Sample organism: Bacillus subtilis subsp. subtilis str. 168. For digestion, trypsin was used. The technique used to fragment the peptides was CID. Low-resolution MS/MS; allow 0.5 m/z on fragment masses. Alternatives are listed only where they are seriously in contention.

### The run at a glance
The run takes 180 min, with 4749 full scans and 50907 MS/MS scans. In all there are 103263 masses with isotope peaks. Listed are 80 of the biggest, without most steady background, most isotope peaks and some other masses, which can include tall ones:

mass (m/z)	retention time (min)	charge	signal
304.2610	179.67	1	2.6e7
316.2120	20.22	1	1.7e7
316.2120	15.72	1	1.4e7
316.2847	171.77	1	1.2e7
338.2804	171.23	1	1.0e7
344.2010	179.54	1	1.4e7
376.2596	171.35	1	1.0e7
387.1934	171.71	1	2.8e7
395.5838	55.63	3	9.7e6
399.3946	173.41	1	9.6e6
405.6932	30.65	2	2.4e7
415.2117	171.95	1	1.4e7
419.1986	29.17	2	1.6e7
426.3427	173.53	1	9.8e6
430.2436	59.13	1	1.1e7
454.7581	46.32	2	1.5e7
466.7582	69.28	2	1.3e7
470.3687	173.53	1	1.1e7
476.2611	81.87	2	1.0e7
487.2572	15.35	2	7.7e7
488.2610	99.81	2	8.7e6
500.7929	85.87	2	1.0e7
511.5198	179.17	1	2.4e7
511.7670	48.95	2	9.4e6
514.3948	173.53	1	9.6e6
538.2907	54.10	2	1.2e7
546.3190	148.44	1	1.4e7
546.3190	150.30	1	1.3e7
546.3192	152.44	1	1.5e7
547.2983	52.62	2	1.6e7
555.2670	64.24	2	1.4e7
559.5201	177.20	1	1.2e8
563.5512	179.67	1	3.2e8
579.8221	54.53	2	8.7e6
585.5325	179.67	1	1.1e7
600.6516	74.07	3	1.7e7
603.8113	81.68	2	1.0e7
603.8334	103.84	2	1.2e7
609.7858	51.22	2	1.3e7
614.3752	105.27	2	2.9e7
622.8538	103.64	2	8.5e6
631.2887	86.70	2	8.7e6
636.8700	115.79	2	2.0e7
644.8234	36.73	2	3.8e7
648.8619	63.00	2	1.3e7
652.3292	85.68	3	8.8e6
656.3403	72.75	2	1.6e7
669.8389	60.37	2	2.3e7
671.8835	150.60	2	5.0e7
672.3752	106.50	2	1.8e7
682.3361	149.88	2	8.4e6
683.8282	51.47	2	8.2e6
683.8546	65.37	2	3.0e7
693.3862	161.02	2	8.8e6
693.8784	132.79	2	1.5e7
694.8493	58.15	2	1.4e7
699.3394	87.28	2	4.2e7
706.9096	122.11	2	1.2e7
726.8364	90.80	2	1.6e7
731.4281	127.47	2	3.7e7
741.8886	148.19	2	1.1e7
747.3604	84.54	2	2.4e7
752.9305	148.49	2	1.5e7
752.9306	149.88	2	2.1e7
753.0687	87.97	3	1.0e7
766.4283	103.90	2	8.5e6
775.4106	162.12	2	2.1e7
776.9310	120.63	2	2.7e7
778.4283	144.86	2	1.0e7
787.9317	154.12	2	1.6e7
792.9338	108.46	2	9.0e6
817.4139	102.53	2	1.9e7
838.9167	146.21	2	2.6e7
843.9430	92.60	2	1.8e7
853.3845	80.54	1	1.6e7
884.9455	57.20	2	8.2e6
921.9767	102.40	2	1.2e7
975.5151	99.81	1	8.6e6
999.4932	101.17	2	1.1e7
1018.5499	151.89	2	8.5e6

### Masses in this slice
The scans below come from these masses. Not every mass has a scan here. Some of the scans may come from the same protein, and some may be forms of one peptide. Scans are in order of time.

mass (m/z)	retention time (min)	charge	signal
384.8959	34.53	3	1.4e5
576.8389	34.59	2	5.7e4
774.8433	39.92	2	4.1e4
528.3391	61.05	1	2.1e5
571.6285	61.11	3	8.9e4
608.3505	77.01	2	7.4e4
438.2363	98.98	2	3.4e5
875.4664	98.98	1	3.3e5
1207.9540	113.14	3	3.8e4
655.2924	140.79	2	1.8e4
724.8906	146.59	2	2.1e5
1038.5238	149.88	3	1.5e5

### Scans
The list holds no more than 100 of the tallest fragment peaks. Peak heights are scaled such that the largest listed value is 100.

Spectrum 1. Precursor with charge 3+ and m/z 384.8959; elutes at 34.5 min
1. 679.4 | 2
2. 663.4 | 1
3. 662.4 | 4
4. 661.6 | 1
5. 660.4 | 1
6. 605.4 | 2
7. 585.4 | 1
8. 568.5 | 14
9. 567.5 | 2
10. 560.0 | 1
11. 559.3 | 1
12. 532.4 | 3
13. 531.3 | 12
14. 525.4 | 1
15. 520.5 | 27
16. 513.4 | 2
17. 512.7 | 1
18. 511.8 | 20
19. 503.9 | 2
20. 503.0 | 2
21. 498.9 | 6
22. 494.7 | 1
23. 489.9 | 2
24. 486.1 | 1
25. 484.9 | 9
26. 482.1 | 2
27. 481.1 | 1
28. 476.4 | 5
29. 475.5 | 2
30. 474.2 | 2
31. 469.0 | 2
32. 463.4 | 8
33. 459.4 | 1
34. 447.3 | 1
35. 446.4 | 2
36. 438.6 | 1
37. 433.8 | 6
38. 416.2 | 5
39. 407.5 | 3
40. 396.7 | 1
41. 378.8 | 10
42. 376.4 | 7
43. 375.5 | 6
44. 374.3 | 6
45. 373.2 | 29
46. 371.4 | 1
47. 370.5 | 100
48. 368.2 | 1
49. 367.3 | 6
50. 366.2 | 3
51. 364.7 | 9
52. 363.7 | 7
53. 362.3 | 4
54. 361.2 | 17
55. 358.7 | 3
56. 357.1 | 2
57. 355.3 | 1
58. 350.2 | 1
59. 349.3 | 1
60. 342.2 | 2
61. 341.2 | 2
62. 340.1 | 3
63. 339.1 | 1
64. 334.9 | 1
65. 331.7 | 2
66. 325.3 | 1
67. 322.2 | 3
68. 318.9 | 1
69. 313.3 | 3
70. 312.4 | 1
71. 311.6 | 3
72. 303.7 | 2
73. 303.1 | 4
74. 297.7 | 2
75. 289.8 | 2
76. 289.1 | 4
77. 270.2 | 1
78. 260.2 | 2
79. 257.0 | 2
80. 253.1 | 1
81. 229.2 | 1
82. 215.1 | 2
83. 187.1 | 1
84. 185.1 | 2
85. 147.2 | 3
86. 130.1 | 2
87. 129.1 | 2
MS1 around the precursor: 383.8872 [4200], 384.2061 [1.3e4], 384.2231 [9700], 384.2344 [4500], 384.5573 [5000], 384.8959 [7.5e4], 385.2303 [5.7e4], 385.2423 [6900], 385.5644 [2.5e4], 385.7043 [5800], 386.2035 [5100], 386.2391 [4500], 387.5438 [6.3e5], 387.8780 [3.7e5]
Assignment: LAHK[Carbamyl]EGLTLK
P(correct): 75%
Also possible: [Carbamyl]-LAHKEGLTLK (prob. 10%)
Localization is not certain.
From: Fumarate hydratase class II (fumC, P07343)
Explained peaks, assuming the first: 129.1 is y1-H2O | 147.2 is y1 | 260.2 is y2 | 322.2 is b3 | 340.1 is b6++ | 361.2 is y3 | 362.3 is y3 isotope | 378.8 is precursor-H2O+++ | 416.2 is y7++ | 474.2 is y4 | 484.9 is y8++ | 520.5 is y9++ | 531.3 is y5 | 532.4 is y5 isotope

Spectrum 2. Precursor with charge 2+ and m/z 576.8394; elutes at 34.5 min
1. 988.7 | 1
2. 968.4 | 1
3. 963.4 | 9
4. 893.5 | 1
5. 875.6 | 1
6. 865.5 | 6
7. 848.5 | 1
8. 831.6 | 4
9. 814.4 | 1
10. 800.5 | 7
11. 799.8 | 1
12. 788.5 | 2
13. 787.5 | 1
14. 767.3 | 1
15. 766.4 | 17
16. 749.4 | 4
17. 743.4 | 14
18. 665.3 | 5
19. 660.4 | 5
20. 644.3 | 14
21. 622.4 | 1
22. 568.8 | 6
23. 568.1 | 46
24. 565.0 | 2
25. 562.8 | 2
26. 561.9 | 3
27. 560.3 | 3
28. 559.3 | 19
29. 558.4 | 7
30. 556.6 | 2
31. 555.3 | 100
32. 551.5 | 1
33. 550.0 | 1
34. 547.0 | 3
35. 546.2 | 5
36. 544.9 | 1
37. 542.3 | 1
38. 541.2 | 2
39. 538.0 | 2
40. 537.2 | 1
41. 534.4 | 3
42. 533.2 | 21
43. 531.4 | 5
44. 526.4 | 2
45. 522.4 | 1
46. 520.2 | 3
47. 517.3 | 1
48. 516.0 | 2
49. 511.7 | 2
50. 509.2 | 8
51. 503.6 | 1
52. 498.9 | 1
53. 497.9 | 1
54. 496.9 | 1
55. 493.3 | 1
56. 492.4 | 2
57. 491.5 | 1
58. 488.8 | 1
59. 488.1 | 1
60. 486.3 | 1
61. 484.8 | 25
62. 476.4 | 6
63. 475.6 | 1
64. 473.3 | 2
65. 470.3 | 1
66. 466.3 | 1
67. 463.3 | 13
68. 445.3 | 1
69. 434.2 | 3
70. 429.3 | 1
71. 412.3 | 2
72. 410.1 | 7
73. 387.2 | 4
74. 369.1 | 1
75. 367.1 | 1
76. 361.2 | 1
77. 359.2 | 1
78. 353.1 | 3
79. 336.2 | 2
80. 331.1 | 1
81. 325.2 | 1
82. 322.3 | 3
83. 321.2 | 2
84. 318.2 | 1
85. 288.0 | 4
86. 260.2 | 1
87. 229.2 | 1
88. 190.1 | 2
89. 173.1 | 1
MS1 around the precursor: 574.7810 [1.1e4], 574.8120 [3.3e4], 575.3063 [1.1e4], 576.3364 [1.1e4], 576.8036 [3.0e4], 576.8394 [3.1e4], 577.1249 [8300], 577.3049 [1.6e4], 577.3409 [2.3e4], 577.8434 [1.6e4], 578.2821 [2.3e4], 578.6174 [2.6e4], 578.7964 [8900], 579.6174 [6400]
Assignment: LAHK[Carbamyl]EGLTLK
P(correct): 90%
From: Fumarate hydratase class II (fumC, P07343)
Explained peaks: 322.3 is b3 | 476.4 is b4-NH3 | 484.8 is y8++ | 531.4 is y5 | 568.1 is precursor-H2O++ | 660.4 is y6 | 831.6 is y7

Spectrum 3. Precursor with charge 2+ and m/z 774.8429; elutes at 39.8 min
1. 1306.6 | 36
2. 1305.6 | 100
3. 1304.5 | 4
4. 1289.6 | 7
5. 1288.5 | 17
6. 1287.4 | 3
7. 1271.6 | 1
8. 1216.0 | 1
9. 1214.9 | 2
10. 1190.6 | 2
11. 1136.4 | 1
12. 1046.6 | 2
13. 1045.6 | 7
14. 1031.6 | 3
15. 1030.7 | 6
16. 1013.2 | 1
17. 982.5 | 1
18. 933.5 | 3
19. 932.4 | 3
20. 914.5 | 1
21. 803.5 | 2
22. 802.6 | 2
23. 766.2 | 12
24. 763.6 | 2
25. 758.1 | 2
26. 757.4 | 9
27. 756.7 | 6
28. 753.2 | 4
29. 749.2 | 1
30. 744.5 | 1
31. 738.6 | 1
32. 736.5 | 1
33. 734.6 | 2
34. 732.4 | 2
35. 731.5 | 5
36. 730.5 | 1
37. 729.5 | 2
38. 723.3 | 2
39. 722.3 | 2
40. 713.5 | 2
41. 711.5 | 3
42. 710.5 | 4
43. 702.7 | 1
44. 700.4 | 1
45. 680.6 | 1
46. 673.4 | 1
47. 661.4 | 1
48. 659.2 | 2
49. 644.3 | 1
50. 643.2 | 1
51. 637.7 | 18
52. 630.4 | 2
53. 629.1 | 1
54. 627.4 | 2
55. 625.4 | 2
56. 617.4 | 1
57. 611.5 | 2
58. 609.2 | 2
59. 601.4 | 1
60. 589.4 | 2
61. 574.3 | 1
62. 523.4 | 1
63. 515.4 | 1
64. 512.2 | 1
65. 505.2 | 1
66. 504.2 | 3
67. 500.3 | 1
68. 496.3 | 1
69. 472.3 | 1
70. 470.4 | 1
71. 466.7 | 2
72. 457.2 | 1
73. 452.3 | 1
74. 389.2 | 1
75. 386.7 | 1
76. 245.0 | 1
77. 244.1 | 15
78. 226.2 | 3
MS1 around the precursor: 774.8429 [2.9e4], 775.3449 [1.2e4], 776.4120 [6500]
Assignment: C[Carbamidomethyl]DLDIC[Carbamidomethyl]EQRDPK
P(correct): 99%
From: Probable adenylyl-sulfate kinase (cysC, O34577)
Explained peaks: 226.2 is y2-H2O | 244.1 is y2 | 504.2 is b4 | 589.4 is a5 | 637.7 is y10++ | 766.2 is precursor-H2O++ | 932.4 is y7 | 1045.6 is y8 | 1046.6 is y8 isotope | 1287.4 is b10-H2O | 1288.5 is b10-NH3 | 1289.6 is b10-NH3 isotope | 1305.6 is b10 | 1306.6 is b10 isotope

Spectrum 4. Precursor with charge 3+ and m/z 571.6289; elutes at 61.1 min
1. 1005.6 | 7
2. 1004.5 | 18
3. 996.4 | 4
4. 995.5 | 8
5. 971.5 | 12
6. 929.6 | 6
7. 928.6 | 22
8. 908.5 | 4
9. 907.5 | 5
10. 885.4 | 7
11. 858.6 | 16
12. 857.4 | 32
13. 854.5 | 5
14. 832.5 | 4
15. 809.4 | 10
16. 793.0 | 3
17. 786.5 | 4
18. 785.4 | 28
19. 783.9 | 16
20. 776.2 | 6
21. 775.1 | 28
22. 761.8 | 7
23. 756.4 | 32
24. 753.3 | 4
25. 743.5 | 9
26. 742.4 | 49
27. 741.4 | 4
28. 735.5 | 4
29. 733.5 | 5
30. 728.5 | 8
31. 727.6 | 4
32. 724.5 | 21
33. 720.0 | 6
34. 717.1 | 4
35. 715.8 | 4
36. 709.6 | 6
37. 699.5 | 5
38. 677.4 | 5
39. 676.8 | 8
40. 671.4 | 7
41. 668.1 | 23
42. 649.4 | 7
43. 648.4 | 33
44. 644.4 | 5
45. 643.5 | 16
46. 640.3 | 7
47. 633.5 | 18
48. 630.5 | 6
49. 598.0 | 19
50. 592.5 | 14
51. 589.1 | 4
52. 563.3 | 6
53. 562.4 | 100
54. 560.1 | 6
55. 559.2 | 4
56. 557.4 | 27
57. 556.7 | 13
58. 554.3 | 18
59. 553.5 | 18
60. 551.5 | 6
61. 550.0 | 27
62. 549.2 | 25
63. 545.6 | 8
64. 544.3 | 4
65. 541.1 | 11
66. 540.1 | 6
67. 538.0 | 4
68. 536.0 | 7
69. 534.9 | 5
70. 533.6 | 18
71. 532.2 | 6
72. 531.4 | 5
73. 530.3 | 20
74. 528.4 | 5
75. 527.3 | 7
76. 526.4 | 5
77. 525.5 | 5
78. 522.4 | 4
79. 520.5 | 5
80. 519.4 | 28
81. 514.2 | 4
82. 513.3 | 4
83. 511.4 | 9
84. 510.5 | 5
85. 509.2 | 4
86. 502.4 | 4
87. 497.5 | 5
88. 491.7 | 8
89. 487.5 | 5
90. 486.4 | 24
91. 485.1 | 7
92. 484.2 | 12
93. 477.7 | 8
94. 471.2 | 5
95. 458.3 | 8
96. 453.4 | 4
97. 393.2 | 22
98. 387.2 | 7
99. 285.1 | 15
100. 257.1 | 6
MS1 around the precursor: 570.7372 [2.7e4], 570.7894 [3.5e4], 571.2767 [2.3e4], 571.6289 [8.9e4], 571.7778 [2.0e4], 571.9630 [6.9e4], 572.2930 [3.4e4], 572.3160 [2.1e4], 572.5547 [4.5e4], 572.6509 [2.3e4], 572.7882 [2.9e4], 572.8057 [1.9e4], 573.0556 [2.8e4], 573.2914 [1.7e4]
Assignment: [Carbamyl]-TNRDIVWHEASITK
P(correct): 85%
From: Probable adenylyl-sulfate kinase (cysC, O34577)
Explained peaks: 393.2 is y7++ | 486.4 is y8++ | 519.4 is y5 | 520.5 is y5 isotope | 530.3 is b4 | 531.4 is b4 isotope | 533.6 is b8++ | 592.5 is y10++ | 598.0 is b9++ | 633.5 is b10++ | 643.5 is b5 | 644.4 is b5 isotope | 648.4 is y6 | 649.4 is y6 isotope | 676.8 is b11++ | 724.5 is b12-H2O++ or b6-H2O | 742.4 is b6 | 743.5 is b6 isotope | 775.1 is b13-H2O++ | 783.9 is b13++ | 928.6 is b7 | 929.6 is b7 isotope | 971.5 is y8

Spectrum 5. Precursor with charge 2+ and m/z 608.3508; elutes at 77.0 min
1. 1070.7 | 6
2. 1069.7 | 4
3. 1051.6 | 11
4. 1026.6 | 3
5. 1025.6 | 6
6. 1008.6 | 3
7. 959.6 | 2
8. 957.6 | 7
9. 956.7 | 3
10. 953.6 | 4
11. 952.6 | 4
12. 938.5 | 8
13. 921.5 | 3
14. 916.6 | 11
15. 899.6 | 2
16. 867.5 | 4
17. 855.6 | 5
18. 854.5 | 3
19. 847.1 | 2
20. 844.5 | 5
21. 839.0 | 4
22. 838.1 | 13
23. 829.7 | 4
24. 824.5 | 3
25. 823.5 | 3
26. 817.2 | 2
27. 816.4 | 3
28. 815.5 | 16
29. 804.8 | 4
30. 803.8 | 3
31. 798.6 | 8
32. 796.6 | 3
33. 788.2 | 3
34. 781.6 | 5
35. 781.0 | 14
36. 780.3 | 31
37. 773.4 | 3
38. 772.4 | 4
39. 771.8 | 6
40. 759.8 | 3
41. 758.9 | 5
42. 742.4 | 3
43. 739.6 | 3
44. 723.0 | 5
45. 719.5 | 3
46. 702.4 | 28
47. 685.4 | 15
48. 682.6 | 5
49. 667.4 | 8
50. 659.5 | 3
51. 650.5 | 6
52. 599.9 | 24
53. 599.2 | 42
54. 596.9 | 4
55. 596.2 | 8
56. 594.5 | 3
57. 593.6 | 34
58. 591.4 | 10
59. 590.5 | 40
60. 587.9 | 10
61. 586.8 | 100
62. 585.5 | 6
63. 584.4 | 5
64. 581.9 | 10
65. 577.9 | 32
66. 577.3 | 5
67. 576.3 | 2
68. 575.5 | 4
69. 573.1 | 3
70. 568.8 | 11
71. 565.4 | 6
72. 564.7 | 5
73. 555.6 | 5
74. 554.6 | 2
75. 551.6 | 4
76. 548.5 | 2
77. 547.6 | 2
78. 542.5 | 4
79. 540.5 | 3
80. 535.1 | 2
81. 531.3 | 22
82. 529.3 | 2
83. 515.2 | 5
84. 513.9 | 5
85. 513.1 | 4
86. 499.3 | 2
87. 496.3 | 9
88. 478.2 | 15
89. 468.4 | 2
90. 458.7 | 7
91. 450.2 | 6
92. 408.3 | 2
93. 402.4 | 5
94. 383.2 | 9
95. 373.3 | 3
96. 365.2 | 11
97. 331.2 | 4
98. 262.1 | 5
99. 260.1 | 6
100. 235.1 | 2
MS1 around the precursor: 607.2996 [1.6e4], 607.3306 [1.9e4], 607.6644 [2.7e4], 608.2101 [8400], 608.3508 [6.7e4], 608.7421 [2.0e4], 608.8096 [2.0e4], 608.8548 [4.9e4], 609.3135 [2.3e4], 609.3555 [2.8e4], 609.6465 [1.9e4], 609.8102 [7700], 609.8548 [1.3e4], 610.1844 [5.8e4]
Assignment: EGLTLK[Carbamyl]EAALK
P(correct): 90%
From: Fumarate hydratase class II (fumC, P07343)
Explained peaks: 260.1 is y2 | 331.2 is y3 | 373.3 is a4 | 383.2 is b4-H2O | 402.4 is y4 | 496.3 is b5-H2O | 531.3 is y5 | 599.2 is precursor-H2O++ | 667.4 is b6-H2O | 685.4 is b6 | 702.4 is y6 | 815.5 is y7 | 816.4 is y7 isotope | 867.5 is b8-H2O | 899.6 is y8-NH3 | 916.6 is y8 | 938.5 is b9-H2O | 1051.6 is b10-H2O

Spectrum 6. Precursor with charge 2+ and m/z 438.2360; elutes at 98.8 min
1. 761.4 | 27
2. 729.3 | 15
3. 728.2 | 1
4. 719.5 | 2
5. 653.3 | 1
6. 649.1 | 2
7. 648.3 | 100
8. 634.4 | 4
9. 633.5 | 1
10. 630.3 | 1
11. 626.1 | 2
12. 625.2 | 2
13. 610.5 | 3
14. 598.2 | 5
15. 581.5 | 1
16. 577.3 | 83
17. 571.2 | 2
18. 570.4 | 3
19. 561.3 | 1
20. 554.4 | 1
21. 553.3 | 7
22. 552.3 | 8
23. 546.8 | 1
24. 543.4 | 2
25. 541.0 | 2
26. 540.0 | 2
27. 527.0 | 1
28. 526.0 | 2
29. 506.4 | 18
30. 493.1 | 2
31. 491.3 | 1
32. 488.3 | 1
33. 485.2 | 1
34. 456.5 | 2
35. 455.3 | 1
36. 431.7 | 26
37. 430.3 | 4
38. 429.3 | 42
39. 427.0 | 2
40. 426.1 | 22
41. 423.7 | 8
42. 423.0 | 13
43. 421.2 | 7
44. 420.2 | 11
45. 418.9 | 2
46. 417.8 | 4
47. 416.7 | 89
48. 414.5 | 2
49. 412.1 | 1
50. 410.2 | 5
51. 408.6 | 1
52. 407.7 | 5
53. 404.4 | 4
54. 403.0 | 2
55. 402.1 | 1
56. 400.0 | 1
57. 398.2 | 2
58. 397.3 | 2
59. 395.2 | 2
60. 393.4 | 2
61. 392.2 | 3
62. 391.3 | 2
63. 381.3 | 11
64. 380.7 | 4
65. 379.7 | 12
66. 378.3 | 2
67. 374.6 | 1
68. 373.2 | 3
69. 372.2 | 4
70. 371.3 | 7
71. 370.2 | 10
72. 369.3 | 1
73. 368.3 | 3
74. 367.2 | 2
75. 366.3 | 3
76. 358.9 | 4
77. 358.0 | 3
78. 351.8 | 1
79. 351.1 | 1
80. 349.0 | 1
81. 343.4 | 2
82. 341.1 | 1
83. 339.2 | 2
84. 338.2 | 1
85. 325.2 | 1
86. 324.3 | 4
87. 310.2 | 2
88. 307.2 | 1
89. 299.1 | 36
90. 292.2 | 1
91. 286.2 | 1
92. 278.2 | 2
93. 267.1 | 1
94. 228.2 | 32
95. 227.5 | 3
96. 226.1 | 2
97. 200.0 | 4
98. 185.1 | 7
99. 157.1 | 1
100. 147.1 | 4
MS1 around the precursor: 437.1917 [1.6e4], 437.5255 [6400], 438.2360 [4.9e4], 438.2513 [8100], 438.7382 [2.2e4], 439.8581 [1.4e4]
Assignment: [Carbamyl]-ALAADLMK
P(correct): 90%
From: Fumarate hydratase class II (fumC, P07343)
Explained peaks: 147.1 is y1 | 200.0 is a2 | 228.2 is b2 | 299.1 is b3 | 370.2 is b4 | 381.3 is y7++ | 429.3 is precursor-H2O++ | 506.4 is y4 | 577.3 is y5 | 598.2 is b6 | 648.3 is y6 | 729.3 is b7 | 761.4 is y7

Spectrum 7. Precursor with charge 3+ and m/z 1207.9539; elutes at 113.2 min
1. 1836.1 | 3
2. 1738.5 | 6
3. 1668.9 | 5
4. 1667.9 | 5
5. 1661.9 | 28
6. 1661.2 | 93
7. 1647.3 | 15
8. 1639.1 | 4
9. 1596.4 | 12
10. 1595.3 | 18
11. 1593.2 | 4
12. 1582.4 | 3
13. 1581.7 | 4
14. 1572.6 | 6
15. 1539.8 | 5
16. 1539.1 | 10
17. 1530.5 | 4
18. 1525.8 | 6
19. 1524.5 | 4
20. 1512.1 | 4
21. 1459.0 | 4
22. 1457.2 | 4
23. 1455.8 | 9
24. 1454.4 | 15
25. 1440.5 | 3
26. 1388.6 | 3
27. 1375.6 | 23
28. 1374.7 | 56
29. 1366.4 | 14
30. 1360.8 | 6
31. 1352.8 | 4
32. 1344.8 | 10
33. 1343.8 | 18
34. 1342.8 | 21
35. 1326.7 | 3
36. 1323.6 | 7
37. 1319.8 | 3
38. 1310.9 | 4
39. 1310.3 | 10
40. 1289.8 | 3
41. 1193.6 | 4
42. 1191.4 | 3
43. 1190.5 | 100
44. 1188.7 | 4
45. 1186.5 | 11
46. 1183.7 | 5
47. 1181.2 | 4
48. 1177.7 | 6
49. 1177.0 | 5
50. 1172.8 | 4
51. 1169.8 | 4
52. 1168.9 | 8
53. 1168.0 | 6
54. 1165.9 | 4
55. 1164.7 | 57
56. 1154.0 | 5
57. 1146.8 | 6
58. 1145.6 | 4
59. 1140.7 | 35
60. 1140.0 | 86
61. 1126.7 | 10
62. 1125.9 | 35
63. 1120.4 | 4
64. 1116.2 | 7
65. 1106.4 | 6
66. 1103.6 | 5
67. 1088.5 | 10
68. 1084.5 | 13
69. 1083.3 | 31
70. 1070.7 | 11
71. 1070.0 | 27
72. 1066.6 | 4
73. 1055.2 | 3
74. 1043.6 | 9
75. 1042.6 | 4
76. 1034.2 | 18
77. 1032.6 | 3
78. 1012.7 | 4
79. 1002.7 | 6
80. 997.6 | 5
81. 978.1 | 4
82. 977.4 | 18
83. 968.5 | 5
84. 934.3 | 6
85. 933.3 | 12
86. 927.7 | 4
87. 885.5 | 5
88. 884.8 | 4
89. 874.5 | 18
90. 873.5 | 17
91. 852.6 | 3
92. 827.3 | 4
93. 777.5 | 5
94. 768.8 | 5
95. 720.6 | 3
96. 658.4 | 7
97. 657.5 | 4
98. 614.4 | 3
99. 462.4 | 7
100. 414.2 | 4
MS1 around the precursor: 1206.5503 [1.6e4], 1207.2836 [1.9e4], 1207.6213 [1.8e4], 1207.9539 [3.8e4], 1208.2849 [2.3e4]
Assignment: IAN[Deamidated]DVRWLASGPRC[Carbamidomethyl]GIGEIVIPENEPGSSIMPGK selected as M+1
P(correct): 70%
Also possible: IANDVRWLASGPRC[Carbamidomethyl]GIGEIVIPEN[Deamidated]EPGSSIMPGK selected as M+1 (prob. 10%); IANDVRWLASGPRC[Carbamidomethyl]GIGEIVIPENEPGSSIMPGK selected as M+2 (prob. 10%)
The extra dalton could be deamidation or an isotope peak.
From: Fumarate hydratase class II (fumC, P07343)
Explained peaks, assuming the first: 414.2 is y4-H2O | 873.5 is y9 | 927.7 is y18++ | 977.4 is b18++ | 1034.2 is b19++ | 1070.0 is y30+++ | 1083.3 is b20++ | 1140.0 is b21++ or b32+++ | 1188.7 is b22++ | 1310.3 is b24++ | 1326.7 is y26++ | 1342.8 is y13 | 1343.8 is y13 isotope | 1374.7 is b25++ | 1455.8 is y14 | 1539.1 is b29++ | 1661.2 is y31++ or b31++ | 1667.9 is y16 | 1668.9 is y16 isotope

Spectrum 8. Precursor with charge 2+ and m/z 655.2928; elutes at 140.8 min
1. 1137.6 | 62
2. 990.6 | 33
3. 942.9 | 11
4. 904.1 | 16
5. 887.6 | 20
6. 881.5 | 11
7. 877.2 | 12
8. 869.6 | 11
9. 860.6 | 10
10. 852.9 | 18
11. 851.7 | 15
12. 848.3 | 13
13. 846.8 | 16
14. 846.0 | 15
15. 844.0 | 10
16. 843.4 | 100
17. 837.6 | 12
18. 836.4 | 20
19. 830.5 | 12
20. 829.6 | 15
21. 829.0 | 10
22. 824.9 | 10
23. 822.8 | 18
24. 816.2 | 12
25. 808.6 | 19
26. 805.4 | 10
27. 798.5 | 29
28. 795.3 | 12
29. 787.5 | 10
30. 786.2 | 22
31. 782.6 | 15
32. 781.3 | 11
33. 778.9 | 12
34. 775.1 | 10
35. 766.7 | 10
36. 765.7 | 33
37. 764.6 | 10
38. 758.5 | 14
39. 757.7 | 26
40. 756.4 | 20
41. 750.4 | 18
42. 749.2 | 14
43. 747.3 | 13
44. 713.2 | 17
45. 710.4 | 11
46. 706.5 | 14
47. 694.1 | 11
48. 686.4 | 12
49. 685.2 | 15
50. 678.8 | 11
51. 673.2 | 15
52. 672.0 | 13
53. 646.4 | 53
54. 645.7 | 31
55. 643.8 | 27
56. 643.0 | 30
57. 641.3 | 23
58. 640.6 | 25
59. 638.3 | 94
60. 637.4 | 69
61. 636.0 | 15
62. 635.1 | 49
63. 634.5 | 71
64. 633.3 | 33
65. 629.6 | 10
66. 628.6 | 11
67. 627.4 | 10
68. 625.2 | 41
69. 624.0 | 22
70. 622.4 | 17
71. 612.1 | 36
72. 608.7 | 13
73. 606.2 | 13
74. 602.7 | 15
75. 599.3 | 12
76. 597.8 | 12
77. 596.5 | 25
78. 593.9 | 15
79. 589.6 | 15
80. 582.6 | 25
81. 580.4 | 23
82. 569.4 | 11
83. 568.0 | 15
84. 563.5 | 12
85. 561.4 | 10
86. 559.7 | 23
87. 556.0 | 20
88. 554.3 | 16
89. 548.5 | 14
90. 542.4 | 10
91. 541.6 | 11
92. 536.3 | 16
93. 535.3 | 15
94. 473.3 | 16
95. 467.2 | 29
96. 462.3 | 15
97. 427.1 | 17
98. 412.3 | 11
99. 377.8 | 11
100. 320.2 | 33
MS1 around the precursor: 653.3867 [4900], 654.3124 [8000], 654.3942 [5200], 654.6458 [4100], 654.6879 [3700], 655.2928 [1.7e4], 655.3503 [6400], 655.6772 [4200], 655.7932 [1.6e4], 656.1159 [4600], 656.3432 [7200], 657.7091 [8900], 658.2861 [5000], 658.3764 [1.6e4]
Assignment: [Carbamyl]-EFFSMYDSLK
P(correct): 90%
From: Plipastatin synthase subunit B (ppsB, P39846)
Explained peaks: 320.2 is b2 | 462.3 is y4 | 467.2 is b3 | 536.3 is b4-H2O | 554.3 is b4 | 625.2 is y5 | 646.4 is precursor-H2O++ | 756.4 is y6 | 843.4 is y7 | 848.3 is b6 | 990.6 is y8 | 1137.6 is y9

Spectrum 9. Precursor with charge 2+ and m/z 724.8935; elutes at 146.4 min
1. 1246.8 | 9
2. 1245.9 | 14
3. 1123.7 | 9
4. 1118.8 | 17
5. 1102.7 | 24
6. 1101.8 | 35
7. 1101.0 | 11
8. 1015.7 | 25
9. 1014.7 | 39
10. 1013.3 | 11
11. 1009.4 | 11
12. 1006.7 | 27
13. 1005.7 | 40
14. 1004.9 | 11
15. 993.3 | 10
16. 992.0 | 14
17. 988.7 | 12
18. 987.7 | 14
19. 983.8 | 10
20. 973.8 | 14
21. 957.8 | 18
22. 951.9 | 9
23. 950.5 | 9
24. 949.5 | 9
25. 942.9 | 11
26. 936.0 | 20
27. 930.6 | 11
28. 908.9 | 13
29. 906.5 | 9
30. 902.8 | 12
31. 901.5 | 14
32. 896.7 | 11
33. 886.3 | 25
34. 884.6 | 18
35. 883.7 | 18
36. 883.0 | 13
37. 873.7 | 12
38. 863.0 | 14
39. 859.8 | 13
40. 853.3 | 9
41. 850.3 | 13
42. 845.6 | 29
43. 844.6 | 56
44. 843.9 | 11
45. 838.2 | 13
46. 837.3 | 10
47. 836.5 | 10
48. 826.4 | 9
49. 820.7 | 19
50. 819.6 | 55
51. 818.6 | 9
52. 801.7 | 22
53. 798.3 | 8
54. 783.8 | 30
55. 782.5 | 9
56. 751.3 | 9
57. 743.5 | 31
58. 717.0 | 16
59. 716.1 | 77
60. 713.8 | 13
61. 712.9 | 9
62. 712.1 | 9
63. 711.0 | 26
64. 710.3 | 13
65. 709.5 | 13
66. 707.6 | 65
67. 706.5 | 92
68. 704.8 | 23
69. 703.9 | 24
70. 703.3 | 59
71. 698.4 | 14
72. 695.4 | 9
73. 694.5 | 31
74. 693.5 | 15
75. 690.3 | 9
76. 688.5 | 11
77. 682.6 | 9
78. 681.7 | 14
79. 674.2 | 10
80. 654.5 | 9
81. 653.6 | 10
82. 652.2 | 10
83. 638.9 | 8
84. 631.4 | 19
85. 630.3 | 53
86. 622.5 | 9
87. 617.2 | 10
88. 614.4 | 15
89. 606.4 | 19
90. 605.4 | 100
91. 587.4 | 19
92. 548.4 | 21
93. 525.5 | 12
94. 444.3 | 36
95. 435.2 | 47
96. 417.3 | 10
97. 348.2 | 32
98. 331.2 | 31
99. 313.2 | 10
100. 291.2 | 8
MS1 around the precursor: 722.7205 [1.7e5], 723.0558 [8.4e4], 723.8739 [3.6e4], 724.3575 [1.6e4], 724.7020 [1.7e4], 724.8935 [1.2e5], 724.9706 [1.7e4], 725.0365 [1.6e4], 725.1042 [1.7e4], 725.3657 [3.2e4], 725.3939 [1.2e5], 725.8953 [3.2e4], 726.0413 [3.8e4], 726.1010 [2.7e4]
Assignment: [Carbamyl]-SSILWLTGLSGSGK
P(correct): 90%
From: Probable adenylyl-sulfate kinase (cysC, O34577)
Explained peaks: 291.2 is y3 | 313.2 is b3-H2O | 331.2 is b3 | 348.2 is y4 | 417.3 is y5-H2O | 435.2 is y5 | 444.3 is b4 | 548.4 is y6 | 587.4 is y7-H2O | 605.4 is y7 | 606.4 is y7 isotope | 630.3 is b5 | 631.4 is b5 isotope | 706.5 is y8 | 716.1 is precursor-H2O++ | 743.5 is b6 | 819.6 is y9 | 820.7 is y9 isotope | 844.6 is b7 | 845.6 is b7 isotope | 901.5 is b8 | 1005.7 is y10 | 1006.7 is y10 isotope | 1014.7 is b9 | 1015.7 is b9 isotope | 1101.8 is b10 | 1102.7 is b10 isotope | 1118.8 is y11

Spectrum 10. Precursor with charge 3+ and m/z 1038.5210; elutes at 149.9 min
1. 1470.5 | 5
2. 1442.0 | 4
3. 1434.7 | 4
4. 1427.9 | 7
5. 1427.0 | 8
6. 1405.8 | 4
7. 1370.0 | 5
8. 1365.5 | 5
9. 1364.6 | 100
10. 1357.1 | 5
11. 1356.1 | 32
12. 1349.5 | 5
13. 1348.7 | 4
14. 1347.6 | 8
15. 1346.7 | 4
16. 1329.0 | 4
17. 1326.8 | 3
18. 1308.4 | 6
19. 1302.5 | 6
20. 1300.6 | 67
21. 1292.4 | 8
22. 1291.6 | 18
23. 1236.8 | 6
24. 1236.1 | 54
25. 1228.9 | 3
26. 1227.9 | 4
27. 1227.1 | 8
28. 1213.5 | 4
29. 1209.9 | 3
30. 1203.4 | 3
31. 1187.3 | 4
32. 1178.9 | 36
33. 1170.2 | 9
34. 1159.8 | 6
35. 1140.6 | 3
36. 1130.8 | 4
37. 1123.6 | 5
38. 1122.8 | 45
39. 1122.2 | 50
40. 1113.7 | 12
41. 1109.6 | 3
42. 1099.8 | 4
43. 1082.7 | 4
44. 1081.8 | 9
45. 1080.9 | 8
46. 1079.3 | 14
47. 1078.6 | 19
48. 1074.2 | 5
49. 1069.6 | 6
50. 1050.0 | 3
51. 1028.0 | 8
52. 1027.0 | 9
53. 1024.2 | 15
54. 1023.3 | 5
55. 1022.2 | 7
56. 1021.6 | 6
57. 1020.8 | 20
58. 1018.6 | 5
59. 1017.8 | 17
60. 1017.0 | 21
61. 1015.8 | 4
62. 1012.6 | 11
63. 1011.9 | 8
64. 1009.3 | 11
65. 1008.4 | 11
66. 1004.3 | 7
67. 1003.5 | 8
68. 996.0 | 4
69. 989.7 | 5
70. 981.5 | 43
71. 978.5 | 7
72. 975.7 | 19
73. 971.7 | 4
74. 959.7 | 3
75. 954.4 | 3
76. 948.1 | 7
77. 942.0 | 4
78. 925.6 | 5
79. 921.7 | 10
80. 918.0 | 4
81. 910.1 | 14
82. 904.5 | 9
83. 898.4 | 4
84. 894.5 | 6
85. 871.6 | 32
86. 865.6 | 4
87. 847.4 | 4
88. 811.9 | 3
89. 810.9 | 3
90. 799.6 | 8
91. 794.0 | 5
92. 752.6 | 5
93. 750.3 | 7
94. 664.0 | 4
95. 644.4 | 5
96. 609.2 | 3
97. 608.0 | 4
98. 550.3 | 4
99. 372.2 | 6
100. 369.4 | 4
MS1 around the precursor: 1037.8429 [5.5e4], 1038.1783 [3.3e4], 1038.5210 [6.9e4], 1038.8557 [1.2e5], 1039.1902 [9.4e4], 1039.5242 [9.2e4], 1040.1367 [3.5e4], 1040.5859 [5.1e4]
Assignment: [Carbamyl]-ETIQENLSNSLMLVTALNPHIGYENAAK
P(correct): 85%
From: Fumarate hydratase class II (fumC, P07343)
Explained peaks: 644.4 is b5 | 799.6 is y15++ or b14-H2O++ | 871.6 is b7 | 910.1 is y25+++ | 921.7 is y17++ | 981.5 is y27+++ | 1008.4 is b18++ | 1012.6 is y19-H2O++ | 1078.6 is y20++ | 1122.2 is y21++ | 1178.9 is y22++ | 1213.5 is y11 | 1236.1 is y23++ | 1300.6 is y24++ | 1326.8 is y12 | 1356.1 is b24++ | 1364.6 is y25++

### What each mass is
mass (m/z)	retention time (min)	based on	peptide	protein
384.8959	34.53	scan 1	LAHK[Carbamyl]EGLTLK (site uncertain)	fumC
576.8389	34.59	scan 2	LAHK[Carbamyl]EGLTLK	fumC
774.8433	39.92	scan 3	C[Carbamidomethyl]DLDIC[Carbamidomethyl]EQRDPK	cysC
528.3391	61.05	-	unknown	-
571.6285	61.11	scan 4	[Carbamyl]-TNRDIVWHEASITK	cysC
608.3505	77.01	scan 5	EGLTLK[Carbamyl]EAALK	fumC
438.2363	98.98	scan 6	[Carbamyl]-ALAADLMK	fumC
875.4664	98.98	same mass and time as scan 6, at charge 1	[Carbamyl]-ALAADLMK	fumC
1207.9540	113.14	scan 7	IAN[Deamidated]DVRWLASGPRC[Carbamidomethyl]GIGEIVIPENEPGSSIMPGK selected as M+1 (uncertain)	fumC
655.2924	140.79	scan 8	[Carbamyl]-EFFSMYDSLK	ppsB
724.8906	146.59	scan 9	[Carbamyl]-SSILWLTGLSGSGK	cysC
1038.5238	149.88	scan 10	[Carbamyl]-ETIQENLSNSLMLVTALNPHIGYENAAK	fumC

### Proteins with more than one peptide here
- Scans 1, 2, 5, 6, 7 and 10: 5 peptides of Fumarate hydratase class II (fumC, P07343). These scans cover residues 281-322, 394-421 and 425-439 of its 462 residues.
- Scans 3, 4 and 9: 3 peptides of Probable adenylyl-sulfate kinase (cysC, O34577). These scans cover residues 2-15, 26-39 and 132-143 of its 197 residues.